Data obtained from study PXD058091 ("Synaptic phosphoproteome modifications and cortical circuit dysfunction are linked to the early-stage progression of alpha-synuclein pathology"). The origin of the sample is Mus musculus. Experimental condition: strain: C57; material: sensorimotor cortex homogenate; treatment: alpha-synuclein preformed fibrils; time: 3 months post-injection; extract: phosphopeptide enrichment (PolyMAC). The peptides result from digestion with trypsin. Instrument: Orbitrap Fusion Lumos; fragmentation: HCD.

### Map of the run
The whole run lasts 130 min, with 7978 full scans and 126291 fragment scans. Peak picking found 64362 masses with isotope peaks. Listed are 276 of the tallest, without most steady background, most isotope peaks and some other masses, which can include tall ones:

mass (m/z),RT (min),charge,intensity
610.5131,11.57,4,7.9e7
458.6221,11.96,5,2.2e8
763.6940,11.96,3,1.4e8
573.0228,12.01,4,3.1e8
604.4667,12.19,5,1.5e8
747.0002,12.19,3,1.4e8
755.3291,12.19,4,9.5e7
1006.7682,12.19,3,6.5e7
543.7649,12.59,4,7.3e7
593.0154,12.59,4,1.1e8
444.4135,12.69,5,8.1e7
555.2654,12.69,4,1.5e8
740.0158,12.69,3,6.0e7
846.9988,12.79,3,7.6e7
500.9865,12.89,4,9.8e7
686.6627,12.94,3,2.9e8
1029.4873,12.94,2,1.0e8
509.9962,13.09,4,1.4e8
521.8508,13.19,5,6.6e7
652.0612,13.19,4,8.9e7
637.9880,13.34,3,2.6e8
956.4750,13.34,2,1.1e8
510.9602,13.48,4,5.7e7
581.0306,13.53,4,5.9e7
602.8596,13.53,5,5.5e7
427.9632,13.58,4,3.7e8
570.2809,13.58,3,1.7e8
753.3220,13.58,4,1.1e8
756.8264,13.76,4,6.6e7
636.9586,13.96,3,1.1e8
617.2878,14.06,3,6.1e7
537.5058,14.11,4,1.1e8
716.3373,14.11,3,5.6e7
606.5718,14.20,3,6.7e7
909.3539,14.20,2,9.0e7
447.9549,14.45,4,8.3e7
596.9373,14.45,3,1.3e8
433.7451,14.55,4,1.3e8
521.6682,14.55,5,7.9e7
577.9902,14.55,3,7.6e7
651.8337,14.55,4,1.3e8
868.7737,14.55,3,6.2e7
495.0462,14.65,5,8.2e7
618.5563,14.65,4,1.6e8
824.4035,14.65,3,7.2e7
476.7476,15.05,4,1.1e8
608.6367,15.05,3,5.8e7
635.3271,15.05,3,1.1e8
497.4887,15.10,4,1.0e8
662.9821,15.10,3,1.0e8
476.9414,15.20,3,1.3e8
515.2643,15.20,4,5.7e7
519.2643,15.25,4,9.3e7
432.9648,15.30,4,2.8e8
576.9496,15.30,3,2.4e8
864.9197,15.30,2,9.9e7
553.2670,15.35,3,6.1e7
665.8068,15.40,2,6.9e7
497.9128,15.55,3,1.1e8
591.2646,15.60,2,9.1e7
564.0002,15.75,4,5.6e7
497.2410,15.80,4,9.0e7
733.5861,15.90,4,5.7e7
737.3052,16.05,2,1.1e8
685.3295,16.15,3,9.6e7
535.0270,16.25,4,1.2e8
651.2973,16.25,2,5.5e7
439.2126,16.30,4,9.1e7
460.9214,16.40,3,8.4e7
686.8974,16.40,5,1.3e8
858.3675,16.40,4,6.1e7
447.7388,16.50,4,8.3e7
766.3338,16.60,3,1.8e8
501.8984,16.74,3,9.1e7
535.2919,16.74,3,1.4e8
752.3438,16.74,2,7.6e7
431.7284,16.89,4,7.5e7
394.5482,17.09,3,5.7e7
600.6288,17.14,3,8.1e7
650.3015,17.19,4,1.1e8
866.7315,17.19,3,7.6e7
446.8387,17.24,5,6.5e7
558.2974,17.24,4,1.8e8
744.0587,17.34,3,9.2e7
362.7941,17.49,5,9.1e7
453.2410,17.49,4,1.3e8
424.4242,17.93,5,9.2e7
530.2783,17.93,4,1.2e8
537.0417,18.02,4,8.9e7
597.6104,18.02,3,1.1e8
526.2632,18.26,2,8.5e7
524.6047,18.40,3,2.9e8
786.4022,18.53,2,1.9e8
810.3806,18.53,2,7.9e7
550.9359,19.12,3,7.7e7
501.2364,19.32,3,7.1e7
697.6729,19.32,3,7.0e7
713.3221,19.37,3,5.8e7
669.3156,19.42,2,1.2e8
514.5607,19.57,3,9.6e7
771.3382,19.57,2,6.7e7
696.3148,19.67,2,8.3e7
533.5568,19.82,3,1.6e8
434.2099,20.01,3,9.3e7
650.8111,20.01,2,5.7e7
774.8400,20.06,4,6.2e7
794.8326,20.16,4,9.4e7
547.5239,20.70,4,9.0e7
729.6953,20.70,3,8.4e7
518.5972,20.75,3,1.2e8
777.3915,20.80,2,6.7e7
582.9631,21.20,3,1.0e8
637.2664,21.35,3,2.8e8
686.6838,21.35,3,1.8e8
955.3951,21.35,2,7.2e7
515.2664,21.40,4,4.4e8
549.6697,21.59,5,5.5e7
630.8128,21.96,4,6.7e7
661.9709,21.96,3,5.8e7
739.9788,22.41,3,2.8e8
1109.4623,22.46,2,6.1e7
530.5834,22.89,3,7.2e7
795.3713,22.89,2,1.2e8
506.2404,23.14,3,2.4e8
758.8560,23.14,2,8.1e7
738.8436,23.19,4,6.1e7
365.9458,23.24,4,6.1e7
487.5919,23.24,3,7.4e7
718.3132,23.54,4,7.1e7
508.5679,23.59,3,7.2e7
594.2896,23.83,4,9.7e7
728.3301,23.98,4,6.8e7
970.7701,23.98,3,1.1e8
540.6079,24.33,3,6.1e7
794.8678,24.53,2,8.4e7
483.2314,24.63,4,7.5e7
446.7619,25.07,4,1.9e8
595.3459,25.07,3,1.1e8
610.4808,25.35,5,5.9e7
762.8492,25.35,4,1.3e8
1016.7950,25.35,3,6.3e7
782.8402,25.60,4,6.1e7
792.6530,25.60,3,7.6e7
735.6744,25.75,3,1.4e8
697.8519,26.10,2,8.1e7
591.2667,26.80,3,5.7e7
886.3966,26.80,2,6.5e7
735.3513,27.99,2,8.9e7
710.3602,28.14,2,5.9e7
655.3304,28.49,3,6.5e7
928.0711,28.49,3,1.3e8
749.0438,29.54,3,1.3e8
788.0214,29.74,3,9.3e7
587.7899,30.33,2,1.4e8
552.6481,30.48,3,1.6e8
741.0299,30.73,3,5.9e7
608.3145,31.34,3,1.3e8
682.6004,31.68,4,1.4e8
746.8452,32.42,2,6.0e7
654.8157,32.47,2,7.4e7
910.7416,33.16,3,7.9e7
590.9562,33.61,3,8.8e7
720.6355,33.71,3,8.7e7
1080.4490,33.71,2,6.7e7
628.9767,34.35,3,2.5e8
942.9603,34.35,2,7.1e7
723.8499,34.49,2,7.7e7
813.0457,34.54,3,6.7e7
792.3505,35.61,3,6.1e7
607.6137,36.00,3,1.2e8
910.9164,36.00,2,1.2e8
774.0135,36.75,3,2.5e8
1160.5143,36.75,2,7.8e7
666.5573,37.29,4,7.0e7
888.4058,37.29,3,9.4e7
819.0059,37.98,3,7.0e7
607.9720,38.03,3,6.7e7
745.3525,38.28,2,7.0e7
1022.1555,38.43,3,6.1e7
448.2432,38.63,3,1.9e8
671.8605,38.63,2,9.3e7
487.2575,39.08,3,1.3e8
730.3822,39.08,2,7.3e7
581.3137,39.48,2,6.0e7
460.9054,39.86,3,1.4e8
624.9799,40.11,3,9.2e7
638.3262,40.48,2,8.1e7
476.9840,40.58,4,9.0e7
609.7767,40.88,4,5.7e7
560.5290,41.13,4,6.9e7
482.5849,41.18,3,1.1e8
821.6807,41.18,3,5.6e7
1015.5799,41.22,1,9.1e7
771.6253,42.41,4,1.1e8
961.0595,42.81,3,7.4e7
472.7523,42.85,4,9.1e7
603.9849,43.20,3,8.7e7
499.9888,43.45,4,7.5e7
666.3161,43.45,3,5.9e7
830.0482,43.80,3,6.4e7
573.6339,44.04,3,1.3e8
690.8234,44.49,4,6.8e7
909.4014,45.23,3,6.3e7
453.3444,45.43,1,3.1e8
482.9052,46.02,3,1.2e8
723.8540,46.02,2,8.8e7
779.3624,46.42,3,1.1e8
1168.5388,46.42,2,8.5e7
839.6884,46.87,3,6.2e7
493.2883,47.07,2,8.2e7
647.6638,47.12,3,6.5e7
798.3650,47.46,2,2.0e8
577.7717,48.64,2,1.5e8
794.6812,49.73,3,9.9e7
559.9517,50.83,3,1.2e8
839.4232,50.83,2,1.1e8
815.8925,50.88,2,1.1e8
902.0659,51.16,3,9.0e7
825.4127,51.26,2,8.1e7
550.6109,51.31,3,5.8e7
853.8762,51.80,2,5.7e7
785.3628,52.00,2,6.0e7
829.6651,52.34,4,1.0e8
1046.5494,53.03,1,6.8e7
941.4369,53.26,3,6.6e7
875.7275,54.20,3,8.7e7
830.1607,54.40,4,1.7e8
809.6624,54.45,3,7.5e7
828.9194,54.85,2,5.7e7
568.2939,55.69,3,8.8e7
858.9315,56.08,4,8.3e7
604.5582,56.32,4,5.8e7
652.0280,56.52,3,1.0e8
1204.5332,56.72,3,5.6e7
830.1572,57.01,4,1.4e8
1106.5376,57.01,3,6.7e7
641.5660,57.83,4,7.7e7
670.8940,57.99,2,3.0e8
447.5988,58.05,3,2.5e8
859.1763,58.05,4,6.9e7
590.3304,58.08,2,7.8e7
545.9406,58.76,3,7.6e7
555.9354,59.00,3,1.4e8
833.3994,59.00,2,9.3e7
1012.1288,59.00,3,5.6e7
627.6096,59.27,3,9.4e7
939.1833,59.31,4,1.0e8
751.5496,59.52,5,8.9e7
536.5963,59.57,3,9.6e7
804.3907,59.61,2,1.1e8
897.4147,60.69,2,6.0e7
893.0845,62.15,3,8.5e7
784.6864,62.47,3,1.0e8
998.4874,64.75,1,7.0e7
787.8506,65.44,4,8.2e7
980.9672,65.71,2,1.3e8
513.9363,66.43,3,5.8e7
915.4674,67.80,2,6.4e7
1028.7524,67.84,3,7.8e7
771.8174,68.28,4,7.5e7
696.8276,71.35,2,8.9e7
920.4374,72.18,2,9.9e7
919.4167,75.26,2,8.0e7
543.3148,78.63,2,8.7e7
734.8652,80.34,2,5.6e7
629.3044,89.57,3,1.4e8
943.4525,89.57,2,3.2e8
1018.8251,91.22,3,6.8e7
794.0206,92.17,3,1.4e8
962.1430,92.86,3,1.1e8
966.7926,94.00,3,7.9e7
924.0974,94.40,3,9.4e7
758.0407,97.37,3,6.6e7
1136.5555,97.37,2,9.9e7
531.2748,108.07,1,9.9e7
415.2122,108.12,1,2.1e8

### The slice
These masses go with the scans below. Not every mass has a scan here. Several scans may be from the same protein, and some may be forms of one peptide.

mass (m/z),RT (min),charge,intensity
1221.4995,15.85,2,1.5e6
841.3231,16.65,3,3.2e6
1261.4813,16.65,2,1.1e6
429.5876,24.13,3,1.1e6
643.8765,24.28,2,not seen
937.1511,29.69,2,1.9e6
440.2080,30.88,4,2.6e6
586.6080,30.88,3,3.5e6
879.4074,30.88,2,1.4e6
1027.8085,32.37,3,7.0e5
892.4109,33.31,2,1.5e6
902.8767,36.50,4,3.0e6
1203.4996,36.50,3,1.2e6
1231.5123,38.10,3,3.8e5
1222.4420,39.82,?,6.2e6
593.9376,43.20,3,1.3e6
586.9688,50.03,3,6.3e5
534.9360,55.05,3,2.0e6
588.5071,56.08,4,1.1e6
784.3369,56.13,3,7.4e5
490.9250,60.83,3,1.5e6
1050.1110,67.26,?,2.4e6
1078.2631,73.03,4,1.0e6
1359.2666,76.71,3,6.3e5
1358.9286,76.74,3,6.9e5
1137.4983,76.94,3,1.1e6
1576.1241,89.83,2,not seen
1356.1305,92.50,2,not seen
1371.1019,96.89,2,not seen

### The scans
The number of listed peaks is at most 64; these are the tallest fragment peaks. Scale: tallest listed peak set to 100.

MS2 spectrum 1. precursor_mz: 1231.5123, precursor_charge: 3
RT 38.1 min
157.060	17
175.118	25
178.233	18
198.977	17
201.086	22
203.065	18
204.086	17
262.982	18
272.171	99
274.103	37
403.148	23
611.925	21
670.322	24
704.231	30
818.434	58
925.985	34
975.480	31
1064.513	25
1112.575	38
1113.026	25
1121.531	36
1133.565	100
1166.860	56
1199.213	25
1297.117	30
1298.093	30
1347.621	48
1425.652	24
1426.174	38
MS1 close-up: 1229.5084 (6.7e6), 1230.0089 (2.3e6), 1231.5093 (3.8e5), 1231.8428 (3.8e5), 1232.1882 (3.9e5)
Peptide candidates:
- SDAEEDGVTGS[Phospho]QDEEDSKPKAEEDEILNRS[Phospho]PR (tentative)
- SDAEEDGVT[Phospho]GSQDEEDSKPKAEEDEILNRS[Phospho]PR (doubtful)
Assigned peaks, assuming the first: y1 175.118; b2 203.065; y2 272.171; b3 274.103; b4 403.148; y11-98^2 670.322; b7 704.231; y14-98^2 818.434; y16-98^2 925.985; y8 1064.513

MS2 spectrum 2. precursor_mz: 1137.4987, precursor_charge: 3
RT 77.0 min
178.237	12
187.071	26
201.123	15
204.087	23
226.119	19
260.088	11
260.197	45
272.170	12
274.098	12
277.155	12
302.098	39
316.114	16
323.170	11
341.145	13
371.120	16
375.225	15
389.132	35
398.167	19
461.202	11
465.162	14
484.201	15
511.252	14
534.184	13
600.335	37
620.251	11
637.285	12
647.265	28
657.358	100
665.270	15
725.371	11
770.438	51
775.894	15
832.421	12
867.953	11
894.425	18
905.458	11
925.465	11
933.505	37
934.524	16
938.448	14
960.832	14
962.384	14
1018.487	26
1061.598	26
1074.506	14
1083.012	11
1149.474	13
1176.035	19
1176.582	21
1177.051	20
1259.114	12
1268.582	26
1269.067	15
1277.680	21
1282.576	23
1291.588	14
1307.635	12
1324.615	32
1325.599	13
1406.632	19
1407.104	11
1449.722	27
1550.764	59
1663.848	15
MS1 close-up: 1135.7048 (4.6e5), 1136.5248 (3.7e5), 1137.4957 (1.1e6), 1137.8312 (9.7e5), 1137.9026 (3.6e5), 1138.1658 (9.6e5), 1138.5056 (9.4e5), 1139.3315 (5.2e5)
Peptide candidates:
- LSDGEYIS[Phospho]DGEEGEDAITGDTDKYLGPQDLK (confident)
Assigned peaks: internal GE 187.071; b2 201.123; internal PQ 226.119; internal SDG 260.088; y2 260.197; internal YI 277.155; internal DGE 302.098; internal GEE 316.114; internal PQD 341.145; y3 375.225; internal SDGE 389.132; internal GPQD 398.167; internal DGEY 465.162; b5-18 484.201; y5 600.335; a6 637.285; b6-18 647.265; y6 657.358; b6 665.270; y13^2 725.371; y7 770.438; y14^2 775.894; y15^2 832.421; y16^2 867.953; y17^2 925.465; y8 933.505; y19^2 1018.487; y9 1061.598; y20-17^2 1074.506; y20^2 1083.012; y22^2 1176.035; y11 1277.680; y25-98^2 1324.615; y13 1449.722; y14 1550.764; y15 1663.848

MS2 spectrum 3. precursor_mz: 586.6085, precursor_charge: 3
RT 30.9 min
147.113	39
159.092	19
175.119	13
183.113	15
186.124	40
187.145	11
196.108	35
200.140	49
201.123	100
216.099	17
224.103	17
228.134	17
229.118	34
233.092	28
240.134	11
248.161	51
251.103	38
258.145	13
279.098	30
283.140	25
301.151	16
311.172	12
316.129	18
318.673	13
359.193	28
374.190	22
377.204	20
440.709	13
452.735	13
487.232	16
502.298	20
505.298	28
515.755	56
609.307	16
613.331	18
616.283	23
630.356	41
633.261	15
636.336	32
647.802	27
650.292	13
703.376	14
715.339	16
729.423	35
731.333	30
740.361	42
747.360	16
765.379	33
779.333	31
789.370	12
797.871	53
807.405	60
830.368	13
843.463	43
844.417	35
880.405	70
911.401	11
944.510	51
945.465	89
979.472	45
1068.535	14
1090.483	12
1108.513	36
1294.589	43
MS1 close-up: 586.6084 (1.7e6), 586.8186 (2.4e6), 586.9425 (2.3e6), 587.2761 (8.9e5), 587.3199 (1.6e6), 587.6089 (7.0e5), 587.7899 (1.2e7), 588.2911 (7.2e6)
Peptide candidates:
- YDGKWEVDEMKETK (confident)
Assigned peaks: y1 147.113; Imm-W 159.092; internal GK 186.124; internal EV-28 201.123; internal EV 229.118; internal KE-18 240.134; y2 248.161; a2 251.103; internal KE 258.145; b2 279.098; internal DGK 301.151; internal WE 316.129; y5^2 318.673; y3-18 359.193; y6-18^2 374.190; y3 377.204; y7^2 440.709; internal DGKW 487.232; y4 505.298; b5-17 633.261; y5 636.336; y10^2 647.802; b5 650.292; y12^2 740.361; y6-18 747.360; y6 765.379; b6 779.333; y13-17^2 789.370; y13^2 797.871; y7 880.405; y8 979.472; y9 1108.513; y10 1294.589

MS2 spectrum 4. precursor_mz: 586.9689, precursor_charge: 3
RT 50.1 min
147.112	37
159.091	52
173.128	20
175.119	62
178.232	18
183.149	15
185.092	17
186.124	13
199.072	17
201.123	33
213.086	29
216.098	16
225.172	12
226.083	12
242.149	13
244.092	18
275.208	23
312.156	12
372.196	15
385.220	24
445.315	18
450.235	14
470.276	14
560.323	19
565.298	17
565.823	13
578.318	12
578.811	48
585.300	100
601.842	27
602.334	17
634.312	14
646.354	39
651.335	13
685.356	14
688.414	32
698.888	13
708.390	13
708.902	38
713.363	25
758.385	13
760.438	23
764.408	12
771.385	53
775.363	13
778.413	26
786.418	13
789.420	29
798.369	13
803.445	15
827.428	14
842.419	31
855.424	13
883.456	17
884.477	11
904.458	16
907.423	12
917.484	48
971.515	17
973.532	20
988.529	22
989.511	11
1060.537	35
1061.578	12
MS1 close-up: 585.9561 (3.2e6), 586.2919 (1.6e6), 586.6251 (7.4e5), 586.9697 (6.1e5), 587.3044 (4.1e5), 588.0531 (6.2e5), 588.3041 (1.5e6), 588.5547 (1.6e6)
Peptide candidates:
- RVVDDWANDGWGLKK (confident)
Assigned peaks: y1 147.112; Imm-W 159.091; y2 275.208; y4 445.315; y8-18^2 450.235; b4 470.276; b5 585.300; y6 688.414; b6 771.385; y7-17 786.418; b14-17^2 798.369; y7 803.445; b7 842.419; y8 917.484; y9 988.529

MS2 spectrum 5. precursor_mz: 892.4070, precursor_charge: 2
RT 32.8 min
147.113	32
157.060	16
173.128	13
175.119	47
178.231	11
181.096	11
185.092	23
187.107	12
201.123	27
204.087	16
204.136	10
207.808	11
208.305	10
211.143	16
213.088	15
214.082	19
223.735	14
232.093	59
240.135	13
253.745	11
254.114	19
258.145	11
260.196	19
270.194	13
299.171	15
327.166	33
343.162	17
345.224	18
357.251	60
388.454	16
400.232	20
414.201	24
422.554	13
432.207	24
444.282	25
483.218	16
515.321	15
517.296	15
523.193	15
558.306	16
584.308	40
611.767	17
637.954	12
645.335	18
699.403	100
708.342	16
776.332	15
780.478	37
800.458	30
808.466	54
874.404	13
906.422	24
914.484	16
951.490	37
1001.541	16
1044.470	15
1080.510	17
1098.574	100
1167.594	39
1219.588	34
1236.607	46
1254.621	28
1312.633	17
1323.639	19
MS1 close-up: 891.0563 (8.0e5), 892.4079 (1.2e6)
Peptide candidates:
- SGSLSSS[Phospho]PSNTPSASPLK (fairly confident)
Assigned peaks: y1 147.113; internal SL-28 173.128; internal PS 185.092; internal SL 201.123; internal PL 211.143; b3-18 214.082; b3 232.093; internal GSL-18 240.135; internal GSL 258.145; y2 260.196; b4-18 327.166; internal PSAS 343.162; y3 357.251; b5-18 414.201; b5 432.207; y4 444.282; y5 515.321; y12-98^2 584.308; y7 699.403; y8 800.458; y9 914.484; y10 1001.541; y11 1098.574; y12-98 1167.594; y13-98 1254.621

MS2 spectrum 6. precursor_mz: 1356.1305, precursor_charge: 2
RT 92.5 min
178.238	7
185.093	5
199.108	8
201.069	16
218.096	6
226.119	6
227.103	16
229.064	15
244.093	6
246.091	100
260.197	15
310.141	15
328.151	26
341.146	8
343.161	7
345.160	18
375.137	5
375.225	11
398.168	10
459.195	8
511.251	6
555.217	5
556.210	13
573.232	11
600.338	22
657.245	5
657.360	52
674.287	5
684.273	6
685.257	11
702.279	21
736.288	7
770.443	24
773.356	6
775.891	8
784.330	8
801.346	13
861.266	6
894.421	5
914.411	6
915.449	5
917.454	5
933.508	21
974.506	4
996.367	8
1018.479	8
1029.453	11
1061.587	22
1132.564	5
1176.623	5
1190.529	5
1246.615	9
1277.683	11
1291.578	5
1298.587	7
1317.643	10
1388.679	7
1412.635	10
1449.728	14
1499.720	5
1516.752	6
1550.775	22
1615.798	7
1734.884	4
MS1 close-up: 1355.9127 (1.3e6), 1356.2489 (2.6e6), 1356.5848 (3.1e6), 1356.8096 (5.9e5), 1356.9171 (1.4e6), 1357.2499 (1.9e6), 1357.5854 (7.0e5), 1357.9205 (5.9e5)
Peptide candidates:
- M[Oxidation]ALPHS[Phospho]EDAITGDTDKYLGPQDLK (fairly confident)
Assigned peaks: b2-18 201.069; y2 260.197; internal PQD 341.146; y3 375.225; internal GPQD 398.168; y5 600.338; y6 657.360; y7 770.443; y14^2 775.891; y8 933.508; y10 1176.623; y11 1277.683; y13 1449.728; y14 1550.775; y16 1734.884

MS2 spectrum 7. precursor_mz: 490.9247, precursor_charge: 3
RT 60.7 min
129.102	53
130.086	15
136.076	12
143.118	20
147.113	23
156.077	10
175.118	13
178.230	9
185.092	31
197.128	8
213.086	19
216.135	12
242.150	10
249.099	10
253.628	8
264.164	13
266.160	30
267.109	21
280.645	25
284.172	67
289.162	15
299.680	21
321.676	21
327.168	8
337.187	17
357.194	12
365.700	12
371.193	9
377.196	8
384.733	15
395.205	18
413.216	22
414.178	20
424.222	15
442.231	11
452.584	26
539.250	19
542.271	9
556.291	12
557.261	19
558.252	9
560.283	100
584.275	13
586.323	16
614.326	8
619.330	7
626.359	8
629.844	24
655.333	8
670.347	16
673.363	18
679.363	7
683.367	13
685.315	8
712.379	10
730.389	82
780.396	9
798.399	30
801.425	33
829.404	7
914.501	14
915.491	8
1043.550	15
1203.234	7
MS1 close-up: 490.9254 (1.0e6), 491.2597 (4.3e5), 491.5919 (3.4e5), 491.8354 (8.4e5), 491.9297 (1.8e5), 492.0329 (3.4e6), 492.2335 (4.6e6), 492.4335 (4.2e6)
Peptide candidates:
- DPSKELAGLFEHK (confident)
Assigned peaks: y1-18 129.102; y1-17 130.086; y1 147.113; a2 185.092; b2 213.086; internal SK 216.135; internal LAG 242.150; internal EH-18 249.099; y2-18 266.160; internal EH 267.109; y4^2 280.645; y2 284.172; y5^2 337.187; y6^2 365.700; b7^2 371.193; y3-18 395.205; y3 413.216; internal FEH 414.178; internal PSKE 442.231; y12^3 452.584; b5-18 539.250; y4-18 542.271; b5 557.261; y4 560.283; y10^2 586.323; y11^2 629.844; b6 670.347; y5 673.363; y6-18 712.379; y6 730.389; b8-18 780.396; b8 798.399; y7 801.425; y8 914.501; y9 1043.550

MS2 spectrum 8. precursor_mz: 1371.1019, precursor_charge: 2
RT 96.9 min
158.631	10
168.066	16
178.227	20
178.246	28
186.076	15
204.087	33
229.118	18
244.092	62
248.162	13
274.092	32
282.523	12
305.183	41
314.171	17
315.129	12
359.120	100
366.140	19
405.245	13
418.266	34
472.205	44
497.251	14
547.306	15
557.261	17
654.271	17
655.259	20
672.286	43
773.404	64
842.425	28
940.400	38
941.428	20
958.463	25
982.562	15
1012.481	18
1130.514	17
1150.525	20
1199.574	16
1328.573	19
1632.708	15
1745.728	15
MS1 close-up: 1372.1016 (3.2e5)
Peptide candidates:
- NEDLAELLNGMDEELDS[Phospho]PEELGTK (fairly confident)
Assigned peaks: internal DL 229.118; b2 244.092; y2 248.162; y3 305.183; internal LAE 314.171; b3 359.120; y4 418.266; b4 472.205; y5 547.306; b6-18 654.271; b6-17 655.259; b6 672.286; y7 773.404; y8-98 842.425; y8 940.400; b9 1012.481; y11-98 1199.574; y16-98 1745.728

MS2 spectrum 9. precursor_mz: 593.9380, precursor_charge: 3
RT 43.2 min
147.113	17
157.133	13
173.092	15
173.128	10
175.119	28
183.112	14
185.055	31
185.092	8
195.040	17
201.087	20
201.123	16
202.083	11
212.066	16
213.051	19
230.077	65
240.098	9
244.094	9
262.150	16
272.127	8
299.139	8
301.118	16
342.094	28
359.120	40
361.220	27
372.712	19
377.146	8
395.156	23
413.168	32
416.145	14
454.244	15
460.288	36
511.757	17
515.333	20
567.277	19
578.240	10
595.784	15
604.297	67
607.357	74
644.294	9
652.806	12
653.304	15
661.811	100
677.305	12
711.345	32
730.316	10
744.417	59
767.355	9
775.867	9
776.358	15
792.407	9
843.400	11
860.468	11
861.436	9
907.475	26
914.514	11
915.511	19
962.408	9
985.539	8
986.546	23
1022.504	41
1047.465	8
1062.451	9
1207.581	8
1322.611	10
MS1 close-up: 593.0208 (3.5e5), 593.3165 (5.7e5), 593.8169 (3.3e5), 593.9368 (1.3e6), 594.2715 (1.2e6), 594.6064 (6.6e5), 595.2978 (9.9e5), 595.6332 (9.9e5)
Peptide candidates:
- DNEVDGQDYHFVVSR (confident)
Assigned peaks: y1 175.119; a2 202.083; b2-18 212.066; b2-17 213.051; b2 230.077; internal NE 244.094; y2 262.150; internal VDG 272.127; b3-17 342.094; b3 359.120; y3 361.220; y6^2 372.712; internal DGQD 416.145; y7^2 454.244; y4 460.288; y8^2 511.757; y9-17^2 567.277; y10-17^2 595.784; y10^2 604.297; y5 607.357; y11-18^2 652.806; y11-17^2 653.304; y11^2 661.811; y12^2 711.345; y6 744.417; y13-17^2 767.355; y13^2 775.867; y7 907.475; y8 1022.504; y10 1207.581; y11 1322.611

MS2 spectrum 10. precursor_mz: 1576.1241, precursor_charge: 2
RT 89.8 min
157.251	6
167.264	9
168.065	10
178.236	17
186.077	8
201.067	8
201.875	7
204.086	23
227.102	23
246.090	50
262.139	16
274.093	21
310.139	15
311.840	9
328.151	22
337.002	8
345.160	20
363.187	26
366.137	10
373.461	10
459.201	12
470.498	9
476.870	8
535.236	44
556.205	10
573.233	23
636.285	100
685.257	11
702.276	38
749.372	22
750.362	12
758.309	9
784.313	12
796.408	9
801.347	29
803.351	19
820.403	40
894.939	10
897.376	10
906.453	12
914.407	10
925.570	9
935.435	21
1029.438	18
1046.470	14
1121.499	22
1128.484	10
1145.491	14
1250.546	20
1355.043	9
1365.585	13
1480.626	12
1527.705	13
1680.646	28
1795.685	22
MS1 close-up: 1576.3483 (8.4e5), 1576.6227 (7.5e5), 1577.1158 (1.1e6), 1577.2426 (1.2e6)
Peptide candidates:
- MNVPETMNEVLDMS[Phospho]DDEGEDAITGDTDK (confident)
Assigned peaks: internal PE 227.102; b2 246.090; y2 262.139; internal PET-18 310.139; internal PET 328.151; b3 345.160; y3 363.187; y5 535.236; internal PETMN 573.233; y6 636.285; internal PETMNE 702.276; y7 749.372; b7 803.351; y8 820.403; y9 935.435; y10-18 1046.470; y11 1121.499; b10-17 1128.484; b10 1145.491; y12 1250.546; y25-98^2 1355.043; y13 1365.585; y16-98 1680.646; y17-98 1795.685

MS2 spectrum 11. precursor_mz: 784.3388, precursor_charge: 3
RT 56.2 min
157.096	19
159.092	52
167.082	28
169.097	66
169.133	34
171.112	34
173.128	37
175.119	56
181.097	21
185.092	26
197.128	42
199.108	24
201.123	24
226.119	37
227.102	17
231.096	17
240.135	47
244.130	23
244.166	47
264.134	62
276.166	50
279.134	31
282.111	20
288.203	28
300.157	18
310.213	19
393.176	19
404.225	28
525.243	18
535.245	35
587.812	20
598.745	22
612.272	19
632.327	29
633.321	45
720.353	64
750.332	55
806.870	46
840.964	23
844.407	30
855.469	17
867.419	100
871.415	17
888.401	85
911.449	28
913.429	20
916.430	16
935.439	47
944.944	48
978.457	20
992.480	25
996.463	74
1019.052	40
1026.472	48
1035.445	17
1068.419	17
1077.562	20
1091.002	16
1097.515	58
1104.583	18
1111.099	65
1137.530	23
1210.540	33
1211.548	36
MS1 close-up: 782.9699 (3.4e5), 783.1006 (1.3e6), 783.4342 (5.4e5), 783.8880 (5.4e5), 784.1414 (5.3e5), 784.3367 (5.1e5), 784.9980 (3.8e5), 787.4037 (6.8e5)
Peptide candidates:
- SDKGHSPEDDWTEFSSEEIR (confident)
Assigned peaks: Imm-W 159.092; y1 175.119; y2 288.203; b5 525.243; b6 612.272; y5 633.321; y6 720.353; y7 867.419; y8-18 978.457; y8 996.463; b10 1068.419; y9 1097.515

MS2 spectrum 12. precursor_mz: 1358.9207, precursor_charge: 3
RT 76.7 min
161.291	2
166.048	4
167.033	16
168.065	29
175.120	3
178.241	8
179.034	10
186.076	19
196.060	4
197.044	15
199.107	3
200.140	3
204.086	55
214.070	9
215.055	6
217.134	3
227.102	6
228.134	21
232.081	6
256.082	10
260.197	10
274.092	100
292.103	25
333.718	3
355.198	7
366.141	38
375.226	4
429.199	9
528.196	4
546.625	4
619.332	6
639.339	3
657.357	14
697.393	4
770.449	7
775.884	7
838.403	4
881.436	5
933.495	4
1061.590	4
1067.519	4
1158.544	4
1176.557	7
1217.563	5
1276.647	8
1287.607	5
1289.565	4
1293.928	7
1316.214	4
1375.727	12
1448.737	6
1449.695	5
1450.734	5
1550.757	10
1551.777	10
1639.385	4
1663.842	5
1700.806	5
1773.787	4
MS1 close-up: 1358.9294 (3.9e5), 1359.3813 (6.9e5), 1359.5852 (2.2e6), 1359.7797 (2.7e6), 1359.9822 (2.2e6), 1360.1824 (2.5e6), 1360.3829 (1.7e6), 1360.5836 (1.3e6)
Peptide candidates:
- ASAPEKLS[Phospho]DGEYIS[Phospho]DGEEGEDAITGDTDKYLGPQDLK as its M+1 isotope (doubtful)
- ASAPEKLS[Phospho]DGEY[Phospho]ISDGEEGEDAITGDTDKYLGPQDLK as its M+1 isotope (doubtful)
- AS[Phospho]APEKLSDGEYIS[Phospho]DGEEGEDAITGDTDKYLGPQDLK as its M+1 isotope (doubtful)
- ASAPEKLSDGEY[Phospho]IS[Phospho]DGEEGEDAITGDTDKYLGPQDLK as its M+1 isotope (doubtful)
Assigned peaks, assuming the first: y2 260.197; y3 375.226; y11^2 639.339; y6 657.357; b7 697.393; y7 770.449; y14^2 775.884; b9-98 881.436; y8 933.495; y9 1061.590; b11-98 1067.519; y13 1449.695; y14 1550.757; y15 1663.842

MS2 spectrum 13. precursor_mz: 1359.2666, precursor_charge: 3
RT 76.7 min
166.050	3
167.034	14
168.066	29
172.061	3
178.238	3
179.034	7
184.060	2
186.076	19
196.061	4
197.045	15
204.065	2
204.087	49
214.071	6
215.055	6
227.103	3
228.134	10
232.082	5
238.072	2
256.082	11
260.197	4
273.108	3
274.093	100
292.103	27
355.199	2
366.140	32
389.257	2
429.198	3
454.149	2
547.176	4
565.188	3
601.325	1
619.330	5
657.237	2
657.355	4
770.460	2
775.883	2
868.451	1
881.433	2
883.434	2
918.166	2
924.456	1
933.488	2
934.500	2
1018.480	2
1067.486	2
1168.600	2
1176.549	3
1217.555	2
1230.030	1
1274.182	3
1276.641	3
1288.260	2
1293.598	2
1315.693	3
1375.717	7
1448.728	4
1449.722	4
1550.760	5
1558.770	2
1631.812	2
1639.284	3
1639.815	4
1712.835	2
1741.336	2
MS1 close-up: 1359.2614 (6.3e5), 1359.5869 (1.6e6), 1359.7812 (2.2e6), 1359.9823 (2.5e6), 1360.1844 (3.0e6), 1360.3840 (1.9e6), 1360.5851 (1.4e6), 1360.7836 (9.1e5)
Peptide candidates:
- AS[Phospho]APEKLSDGEYIS[Phospho]DGEEGEDAITGDTDKYLGPQDLK as its M+2 isotope (doubtful)
- ASAPEKLS[Phospho]DGEYIS[Phospho]DGEEGEDAITGDTDKYLGPQDLK as its M+2 isotope (doubtful)
- ASAPEKLS[Phospho]DGEY[Phospho]ISDGEEGEDAITGDTDKYLGPQDLK as its M+2 isotope (doubtful)
- AS[Phospho]APEKLSDGEY[Phospho]ISDGEEGEDAITGDTDKYLGPQDLK as its M+2 isotope (doubtful)
Assigned peaks, assuming the first: y2 260.197; y6 657.355; y14^2 775.883; b9-98 881.433; y8 933.488; y19^2 1018.480; b11-98 1067.486; y13 1449.722; y14 1550.760

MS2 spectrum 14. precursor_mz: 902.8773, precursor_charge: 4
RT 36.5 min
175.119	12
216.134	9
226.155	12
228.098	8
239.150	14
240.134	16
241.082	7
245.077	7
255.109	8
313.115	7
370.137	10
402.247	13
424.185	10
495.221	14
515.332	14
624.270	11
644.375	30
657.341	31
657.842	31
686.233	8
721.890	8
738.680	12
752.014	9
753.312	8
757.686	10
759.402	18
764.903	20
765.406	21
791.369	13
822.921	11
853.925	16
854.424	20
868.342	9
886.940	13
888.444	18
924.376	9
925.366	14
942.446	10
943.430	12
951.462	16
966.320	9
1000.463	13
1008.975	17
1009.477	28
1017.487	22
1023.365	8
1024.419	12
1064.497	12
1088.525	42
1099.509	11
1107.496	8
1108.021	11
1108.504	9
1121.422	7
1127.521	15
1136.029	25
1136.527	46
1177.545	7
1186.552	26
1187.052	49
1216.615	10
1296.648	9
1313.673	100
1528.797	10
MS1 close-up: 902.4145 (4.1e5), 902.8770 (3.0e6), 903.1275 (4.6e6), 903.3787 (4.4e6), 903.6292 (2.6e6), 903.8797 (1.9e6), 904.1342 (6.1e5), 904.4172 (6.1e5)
Peptide candidates:
- QKS[Phospho]DAEEDGVTGS[Phospho]QDEEDSKPKAEEDEILNR (fairly confident)
- QKS[Phospho]DAEEDGVT[Phospho]GSQDEEDSKPKAEEDEILNR (doubtful)
Assigned peaks, assuming the first: y1 175.119; internal SK 216.134; internal KP 226.155; b2-18 239.150; b2-17 240.134; internal ED 245.077; b6^2 370.137; y3 402.247; y4 515.332; y5 644.375; y11^2 657.341; y11^2 iso1 657.842; y6 759.402; y13^2 764.903; y13^2 iso1 765.406; y15^2 886.940; y7 888.444; y16^2 951.462; b8-17 966.320; y8-17 1000.463; y17^2 1008.975; y17^2 iso1 1009.477; y8 1017.487; y18-17^2 1064.497; y9 1088.525; b10-18 1121.422; y20-98^2 1136.029; y20-98^2 iso1 1136.527; y21-98^2 1186.552; y21-98^2 iso1 1187.052; y10 1216.615; y11-17 1296.648; y11 1313.673; y13 1528.797

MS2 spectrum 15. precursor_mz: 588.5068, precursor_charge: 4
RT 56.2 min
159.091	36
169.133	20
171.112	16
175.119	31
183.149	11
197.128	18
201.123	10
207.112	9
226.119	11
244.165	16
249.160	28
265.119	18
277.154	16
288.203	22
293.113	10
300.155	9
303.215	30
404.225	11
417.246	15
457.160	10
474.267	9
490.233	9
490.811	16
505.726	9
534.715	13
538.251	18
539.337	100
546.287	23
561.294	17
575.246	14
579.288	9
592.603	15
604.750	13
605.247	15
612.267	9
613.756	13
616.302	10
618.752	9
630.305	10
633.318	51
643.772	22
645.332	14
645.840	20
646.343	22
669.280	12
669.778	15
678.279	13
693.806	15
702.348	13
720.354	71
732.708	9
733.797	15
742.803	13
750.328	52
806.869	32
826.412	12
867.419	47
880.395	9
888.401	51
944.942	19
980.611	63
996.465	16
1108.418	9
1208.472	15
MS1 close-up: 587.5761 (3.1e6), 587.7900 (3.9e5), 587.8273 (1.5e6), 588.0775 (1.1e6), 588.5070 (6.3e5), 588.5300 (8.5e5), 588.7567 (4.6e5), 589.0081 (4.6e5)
The same neutral mass as scan 11, at another charge and at about the same time. The peaks in common include scan 11's b6, y1, y2, y5, y6, y7 and y8.
Peptide candidates:
- SDKGHSPEDDWTEFSSEEIR (confident)
Assigned peaks: Imm-W 159.091; y1 175.119; y2 288.203; y3 417.246; internal PEDD 457.160; b10^2 534.715; y4 546.287; b6 612.267; y5-17 616.302; b11-18^2 618.752; y5 633.318; b12-18^2 669.280; b12-18^2 iso1 669.778; b12^2 678.279; y6-18 702.348; y6 720.354; b13-18^2 733.797; b13^2 742.803; y7 867.419; y8 996.465

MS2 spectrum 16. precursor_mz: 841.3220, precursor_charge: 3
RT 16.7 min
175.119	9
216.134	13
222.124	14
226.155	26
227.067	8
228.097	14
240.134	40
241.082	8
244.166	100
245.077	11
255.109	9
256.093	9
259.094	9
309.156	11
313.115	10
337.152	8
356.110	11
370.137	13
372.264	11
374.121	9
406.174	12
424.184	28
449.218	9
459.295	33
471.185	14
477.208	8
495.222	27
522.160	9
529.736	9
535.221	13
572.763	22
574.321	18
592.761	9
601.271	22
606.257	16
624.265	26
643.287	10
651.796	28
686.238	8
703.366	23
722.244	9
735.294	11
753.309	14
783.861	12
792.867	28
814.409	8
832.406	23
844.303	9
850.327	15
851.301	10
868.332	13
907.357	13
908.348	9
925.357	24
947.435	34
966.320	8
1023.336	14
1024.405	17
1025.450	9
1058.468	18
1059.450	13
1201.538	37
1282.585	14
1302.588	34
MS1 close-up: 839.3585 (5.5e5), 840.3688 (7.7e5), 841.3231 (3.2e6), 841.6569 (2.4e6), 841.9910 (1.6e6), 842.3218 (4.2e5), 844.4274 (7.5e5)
Peptide candidates:
- [Gln->pyro-Glu]-QKS[Phospho]DAEEDGVTGS[Phospho]QDEEDSKPK (confident)
Assigned peaks: internal SK 216.134; b2-18 222.124; y2-18 226.155; internal ED-18 227.067; b2 240.134; internal EE-18 241.082; y2 244.166; internal ED 245.077; internal EE 259.094; b3-98 309.156; internal EED-18 356.110; y3 372.264; internal EED 374.121; b4-98 424.184; y4 459.295; b5-98 495.222; b4 522.160; y9-17^2 529.736; y10-98^2 572.763; y5 574.321; y11-98^2 601.271; b6-98 624.265; y12-98^2 651.796; y6 703.366; b6 722.244; b7-98 753.309; y7-18 814.409; y7 832.406; b8-98 868.332; b9-98 925.357; y8 947.435; b8 966.320; b9 1023.336; y9-17 1058.468; y11-98 1201.538; y12-98 1302.588

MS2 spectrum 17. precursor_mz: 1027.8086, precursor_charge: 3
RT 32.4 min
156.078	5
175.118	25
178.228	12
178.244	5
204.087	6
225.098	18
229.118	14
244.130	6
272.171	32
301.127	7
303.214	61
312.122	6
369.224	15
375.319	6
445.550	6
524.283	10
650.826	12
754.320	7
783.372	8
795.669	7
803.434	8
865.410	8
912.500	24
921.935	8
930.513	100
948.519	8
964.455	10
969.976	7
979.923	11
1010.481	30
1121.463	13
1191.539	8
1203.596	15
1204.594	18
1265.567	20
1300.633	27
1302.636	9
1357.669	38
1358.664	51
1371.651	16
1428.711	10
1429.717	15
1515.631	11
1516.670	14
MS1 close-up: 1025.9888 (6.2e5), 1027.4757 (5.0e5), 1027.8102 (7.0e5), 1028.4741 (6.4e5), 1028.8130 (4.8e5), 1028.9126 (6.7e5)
Peptide candidates:
- LDVSHSDTEESVTDHAGPPSSELQGSDKR as its M+1 isotope (fairly confident)
Assigned peaks: y1 175.118; b2 229.118; y4-18^2 244.130; y2 303.214; y12^2 650.826; y15^2 783.372; y7 803.434; y11 1203.596; y11 iso1 1204.594; y12 1300.633; y13 1357.669; y13 iso1 1358.664; y14 1428.711; y14 iso1 1429.717; b14 1515.631

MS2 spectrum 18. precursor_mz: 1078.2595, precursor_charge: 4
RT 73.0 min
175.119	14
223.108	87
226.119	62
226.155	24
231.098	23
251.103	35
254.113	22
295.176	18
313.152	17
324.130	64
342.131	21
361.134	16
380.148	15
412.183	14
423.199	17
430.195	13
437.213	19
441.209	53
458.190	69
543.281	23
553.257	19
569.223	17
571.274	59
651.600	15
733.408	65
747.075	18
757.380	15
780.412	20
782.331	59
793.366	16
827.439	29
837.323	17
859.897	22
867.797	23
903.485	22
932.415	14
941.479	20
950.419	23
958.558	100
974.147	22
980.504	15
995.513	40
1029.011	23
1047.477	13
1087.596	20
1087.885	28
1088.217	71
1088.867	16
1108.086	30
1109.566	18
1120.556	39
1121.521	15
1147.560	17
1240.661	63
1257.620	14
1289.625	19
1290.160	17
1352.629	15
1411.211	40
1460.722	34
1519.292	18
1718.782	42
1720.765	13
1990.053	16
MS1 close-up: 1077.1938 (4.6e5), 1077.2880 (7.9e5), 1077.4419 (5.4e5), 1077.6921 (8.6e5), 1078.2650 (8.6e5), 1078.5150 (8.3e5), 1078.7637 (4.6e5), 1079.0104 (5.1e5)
Peptide candidates:
- SYEPSSGEIPQSQPEDPVS[Phospho]PKPSPTFMELEPKPTTSSIK as its M+1 isotope (leaning)
- SYEPSSGEIPQ[Deamidated]SQPEDPVS[Phospho]PKPSPTFMELEPKPTTSSIK (doubtful)
- SYEPSSGEIPQSQ[Deamidated]PEDPVS[Phospho]PKPSPTFMELEPKPTTSSIK (doubtful)
Assigned peaks, assuming the first: a2 223.108; b2 251.103; internal PQS 313.152; internal PED 342.131; internal SSGE 361.134; b3 380.148; internal PQSQ 441.209; internal PSSGE 458.190; internal PSSGEI 571.274; y7 733.408; b8 837.323; y16^2 903.485; b9-18 932.415; b9 950.419; y9 958.558; y18^2 995.513; b10 1047.477; y10 1087.596; y20^2 1108.086; y30^3 1120.556; y23-98^2 1240.661; y23^2 1289.625; y26-98^2 1411.211; y18 1990.053

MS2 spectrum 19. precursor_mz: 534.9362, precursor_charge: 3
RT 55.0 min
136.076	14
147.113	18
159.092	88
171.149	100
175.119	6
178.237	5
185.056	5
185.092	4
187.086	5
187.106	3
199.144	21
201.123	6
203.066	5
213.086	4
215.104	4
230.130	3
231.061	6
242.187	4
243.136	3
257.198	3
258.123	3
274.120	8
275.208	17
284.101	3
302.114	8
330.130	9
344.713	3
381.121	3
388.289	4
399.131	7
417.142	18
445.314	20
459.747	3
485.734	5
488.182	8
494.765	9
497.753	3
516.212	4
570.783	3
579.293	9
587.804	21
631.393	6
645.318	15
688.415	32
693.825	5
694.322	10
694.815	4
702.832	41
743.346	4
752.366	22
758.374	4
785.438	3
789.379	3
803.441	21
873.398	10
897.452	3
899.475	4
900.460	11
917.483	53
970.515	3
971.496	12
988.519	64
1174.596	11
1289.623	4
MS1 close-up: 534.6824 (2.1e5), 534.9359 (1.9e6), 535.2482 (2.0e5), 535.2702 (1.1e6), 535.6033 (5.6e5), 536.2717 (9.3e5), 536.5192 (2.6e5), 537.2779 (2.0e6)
Relative to scan 4, this peptide measures about 156.10 Da lighter. Shared peaks include scan 4's y1, y2, y4, y6, y7, y8 and y9.
Peptide candidates:
- VVDDWANDGWGLKK (confident)
Assigned peaks: y1 147.113; Imm-W 159.092; a2 171.149; internal VD-28 187.106; b2 199.144; internal DD-28 203.066; internal VD 215.104; internal WA-28 230.130; internal DD 231.061; internal LK 242.187; y2-18 257.198; internal WA 258.123; internal DW-28 274.120; y2 275.208; internal DW 302.114; internal VDD 330.130; y6^2 344.713; y3 388.289; internal DDW 417.142; y4 445.314; y9^2 494.765; internal VDDW 516.212; y10-17^2 579.293; y10^2 587.804; y5 631.393; y11^2 645.318; y6 688.415; y12-18^2 693.825; y12-17^2 694.322; y12^2 702.832; y13^2 752.366; y7-18 785.438; y7 803.441; y8-18 899.475; y8-17 900.460; y8 917.483; y9-18 970.515; y9-17 971.496; y9 988.519; y10 1174.596; y11 1289.623

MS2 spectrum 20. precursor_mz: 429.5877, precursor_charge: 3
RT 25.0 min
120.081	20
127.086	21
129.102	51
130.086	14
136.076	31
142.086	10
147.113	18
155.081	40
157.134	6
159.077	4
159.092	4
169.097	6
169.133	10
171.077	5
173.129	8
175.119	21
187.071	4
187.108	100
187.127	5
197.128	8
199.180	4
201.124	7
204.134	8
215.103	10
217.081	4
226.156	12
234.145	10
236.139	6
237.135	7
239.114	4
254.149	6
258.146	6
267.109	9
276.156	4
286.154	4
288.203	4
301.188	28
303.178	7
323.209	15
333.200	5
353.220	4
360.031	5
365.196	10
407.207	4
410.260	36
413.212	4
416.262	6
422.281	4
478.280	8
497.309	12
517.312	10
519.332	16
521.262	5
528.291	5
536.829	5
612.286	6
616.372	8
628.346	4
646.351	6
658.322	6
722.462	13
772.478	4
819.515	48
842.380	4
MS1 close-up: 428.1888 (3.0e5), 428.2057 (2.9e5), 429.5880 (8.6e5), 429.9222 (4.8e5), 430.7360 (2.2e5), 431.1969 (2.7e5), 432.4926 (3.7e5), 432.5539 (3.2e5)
Peptide candidates:
- DVGPVPPKPVPGK (confident)
Assigned peaks: y1-18 129.102; y1-17 130.086; y1 147.113; a2 187.108; y2 204.134; b2 215.103; internal VGP 254.149; y3 301.188; internal PPK 323.209; y7-17^2 353.220; y8^2 410.260; y5 497.309; internal PVPPK 519.332; y11^2 536.829; y7 722.462; y8 819.515

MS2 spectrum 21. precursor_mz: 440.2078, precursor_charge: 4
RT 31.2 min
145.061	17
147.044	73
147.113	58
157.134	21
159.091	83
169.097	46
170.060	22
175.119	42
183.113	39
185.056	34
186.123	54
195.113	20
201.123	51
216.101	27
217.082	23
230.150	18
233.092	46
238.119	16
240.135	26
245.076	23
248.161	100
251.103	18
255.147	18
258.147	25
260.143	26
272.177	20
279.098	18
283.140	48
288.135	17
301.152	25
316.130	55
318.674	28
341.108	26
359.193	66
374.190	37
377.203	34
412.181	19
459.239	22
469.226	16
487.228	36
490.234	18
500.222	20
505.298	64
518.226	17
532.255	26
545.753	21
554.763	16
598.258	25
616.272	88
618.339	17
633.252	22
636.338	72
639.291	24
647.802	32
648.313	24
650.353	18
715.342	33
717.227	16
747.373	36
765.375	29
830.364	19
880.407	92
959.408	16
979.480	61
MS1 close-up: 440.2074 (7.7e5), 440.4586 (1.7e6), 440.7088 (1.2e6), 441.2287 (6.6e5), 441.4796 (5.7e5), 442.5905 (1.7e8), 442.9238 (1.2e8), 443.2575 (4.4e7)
Same neutral mass as scan 3, in a different charge state and at about the same time. Shared peaks include that scan's y3, y4, y5, y5^2, y6, y7, y8 and y10^2.
Peptide candidates:
- YDGKWEVDEMKETK (confident)
Assigned peaks: y1 147.113; Imm-W 159.091; internal GK 186.123; internal DE-28 217.082; y2-18 230.150; internal KE-18 240.135; internal DE 245.076; y2 248.161; a2 251.103; internal KE 258.147; internal MK 260.143; b2 279.098; internal WE-28 288.135; internal DGK 301.152; internal WE 316.130; y5^2 318.674; y3-18 359.193; y6-18^2 374.190; y3 377.203; internal DGKW 487.228; internal MKET 490.234; y4 505.298; internal EMKE 518.226; y13^3 532.255; y9-18^2 545.753; y9^2 554.763; y5 636.338; y10-17^2 639.291; y10^2 647.802; y6-18 747.373; y6 765.375; y7 880.407; y8 979.480

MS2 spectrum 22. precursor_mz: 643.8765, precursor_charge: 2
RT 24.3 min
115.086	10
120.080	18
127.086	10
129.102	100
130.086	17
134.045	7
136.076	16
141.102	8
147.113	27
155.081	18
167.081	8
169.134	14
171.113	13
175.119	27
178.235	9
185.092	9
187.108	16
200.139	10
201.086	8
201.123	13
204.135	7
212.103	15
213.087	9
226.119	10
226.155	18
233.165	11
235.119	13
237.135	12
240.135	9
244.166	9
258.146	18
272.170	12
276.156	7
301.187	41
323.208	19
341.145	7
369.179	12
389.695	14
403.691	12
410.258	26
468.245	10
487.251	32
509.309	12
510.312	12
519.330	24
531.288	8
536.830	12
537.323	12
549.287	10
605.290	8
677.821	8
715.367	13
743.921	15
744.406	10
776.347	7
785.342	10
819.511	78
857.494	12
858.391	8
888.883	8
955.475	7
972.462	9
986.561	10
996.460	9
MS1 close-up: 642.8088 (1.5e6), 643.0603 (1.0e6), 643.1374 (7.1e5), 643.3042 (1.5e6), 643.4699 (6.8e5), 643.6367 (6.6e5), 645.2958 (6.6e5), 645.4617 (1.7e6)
Same neutral mass as scan 20, at another charge. Shared peaks include that scan's y1, y2, y3, y8, y8^2 and y11^2.
Peptide candidates:
- DVGPVPPKPVPGK (confident)
Assigned peaks: y1-18 129.102; y1-17 130.086; y1 147.113; a2 187.108; y2 204.135; y3 301.187; internal PPK 323.208; b4 369.179; y8^2 410.258; b5 468.245; internal PVPPK 519.330; y11^2 536.830; y8 819.511; b10 986.561

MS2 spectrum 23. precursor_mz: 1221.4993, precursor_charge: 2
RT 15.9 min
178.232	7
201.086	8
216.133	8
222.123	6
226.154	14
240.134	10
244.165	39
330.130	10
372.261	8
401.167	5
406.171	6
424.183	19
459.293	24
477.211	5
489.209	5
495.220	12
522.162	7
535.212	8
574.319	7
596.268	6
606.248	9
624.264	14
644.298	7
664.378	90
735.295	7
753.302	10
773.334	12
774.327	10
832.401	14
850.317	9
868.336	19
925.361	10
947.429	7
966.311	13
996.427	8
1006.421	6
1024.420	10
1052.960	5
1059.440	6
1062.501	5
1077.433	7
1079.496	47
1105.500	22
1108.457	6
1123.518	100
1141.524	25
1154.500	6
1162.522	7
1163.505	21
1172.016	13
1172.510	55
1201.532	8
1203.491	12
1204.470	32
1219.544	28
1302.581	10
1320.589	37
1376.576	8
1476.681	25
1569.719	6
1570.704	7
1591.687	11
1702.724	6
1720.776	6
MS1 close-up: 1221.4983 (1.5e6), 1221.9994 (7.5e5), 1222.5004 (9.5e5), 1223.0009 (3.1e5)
Relative to scan 16, this peptide measures about 79.96 Da lighter. The peaks in common include scan 16's b4, b8, y2, y3, y4, y5, y7 and y8.
Peptide candidates:
- [Gln->pyro-Glu]-QKS[Phospho]DAEEDGVTGSQDEEDSKPK (confident)
Assigned peaks: internal AE 201.086; internal SK 216.133; b2-18 222.123; y2-18 226.154; b2 240.134; y2 244.165; internal AEE 330.130; y3 372.261; internal EDGV 401.167; b4-98 424.183; y4 459.293; b5-98 495.220; b4 522.162; y5 574.319; b6-98 624.264; b7-98 753.302; y7 832.401; b8-98 868.336; b9-98 925.361; y8 947.429; b8 966.311; b10-98 1024.420; y10 1162.522; prec-98^2 1172.510; y11-18 1201.532; y11 1219.544; y12-18 1302.581; y12 1320.589; y14 1476.681; y16-18 1702.724

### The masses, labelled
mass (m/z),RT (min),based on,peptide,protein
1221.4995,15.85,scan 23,[Gln->pyro-Glu]-QKS[Phospho]DAEEDGVTGSQDEEDSKPK,Canx
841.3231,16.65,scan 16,[Gln->pyro-Glu]-QKS[Phospho]DAEEDGVTGS[Phospho]QDEEDSKPK,Canx
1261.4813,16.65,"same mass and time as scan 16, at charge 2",[Gln->pyro-Glu]-QKS[Phospho]DAEEDGVTGS[Phospho]QDEEDSKPK,Canx
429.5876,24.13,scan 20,DVGPVPPKPVPGK,Dlg3
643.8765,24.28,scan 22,DVGPVPPKPVPGK,Dlg3
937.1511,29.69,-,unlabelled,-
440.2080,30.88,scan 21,YDGKWEVDEMKETK,Canx
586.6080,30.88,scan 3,YDGKWEVDEMKETK,Canx
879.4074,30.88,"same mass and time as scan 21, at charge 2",YDGKWEVDEMKETK,Canx
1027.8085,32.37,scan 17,LDVSHSDTEESVTDHAGPPSSELQGSDKR as its M+1 isotope,Ank3
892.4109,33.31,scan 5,SGSLSSS[Phospho]PSNTPSASPLK,Ank3
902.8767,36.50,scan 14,QKS[Phospho]DAEEDGVTGS[Phospho]QDEEDSKPKAEEDEILNR (site uncertain),Canx
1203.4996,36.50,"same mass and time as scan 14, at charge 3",QKS[Phospho]DAEEDGVTGS[Phospho]QDEEDSKPKAEEDEILNR (site uncertain),Canx
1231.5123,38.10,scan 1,SDAEEDGVTGS[Phospho]QDEEDSKPKAEEDEILNRS[Phospho]PR (site uncertain),Canx
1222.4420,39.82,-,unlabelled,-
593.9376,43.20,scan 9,DNEVDGQDYHFVVSR,Dlg3
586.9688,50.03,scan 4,RVVDDWANDGWGLKK,Canx
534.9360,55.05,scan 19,VVDDWANDGWGLKK,Canx
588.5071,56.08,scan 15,SDKGHSPEDDWTEFSSEEIR,Ank3
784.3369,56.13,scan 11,SDKGHSPEDDWTEFSSEEIR,Ank3
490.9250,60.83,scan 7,DPSKELAGLFEHK,Ank3
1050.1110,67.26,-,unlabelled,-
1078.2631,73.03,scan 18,SYEPSSGEIPQSQPEDPVS[Phospho]PKPSPTFMELEPKPTTSSIK as its M+1 isotope (uncertain),Ank3
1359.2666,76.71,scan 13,AS[Phospho]APEKLSDGEYIS[Phospho]DGEEGEDAITGDTDKYLGPQDLK as its M+2 isotope (only a guess),"Ank3, if the peptide is right"
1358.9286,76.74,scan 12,ASAPEKLS[Phospho]DGEYIS[Phospho]DGEEGEDAITGDTDKYLGPQDLK as its M+1 isotope (site uncertain),Ank3
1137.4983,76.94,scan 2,LSDGEYIS[Phospho]DGEEGEDAITGDTDKYLGPQDLK,Ank3
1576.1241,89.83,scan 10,MNVPETMNEVLDMS[Phospho]DDEGEDAITGDTDK,a variant or close relative of Ank3
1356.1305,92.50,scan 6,M[Oxidation]ALPHS[Phospho]EDAITGDTDKYLGPQDLK,a variant or close relative of Ank3
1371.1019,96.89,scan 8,NEDLAELLNGMDEELDS[Phospho]PEELGTK,Ank3

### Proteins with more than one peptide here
- Scans 1, 3, 4, 14, 16, 19, 21 and 23: 6 peptides of Calnexin (Canx, P35564). These scans cover residues 101-114, 446-460 and 551-584 of its 591 residues.
- Scans 2, 5, 6, 7, 8, 10, 11, 12, 15, 17 and 18: 10 peptides of 480-kDa ankyrinG (Ank3, W6PPR4) or of its close relatives. Scan 13 may belong here too.
- Scans 9, 20 and 22: 2 peptides of Disks large homolog 3 (Dlg3, P70175). These scans cover residues 81-93 and 697-711 of its 849 residues.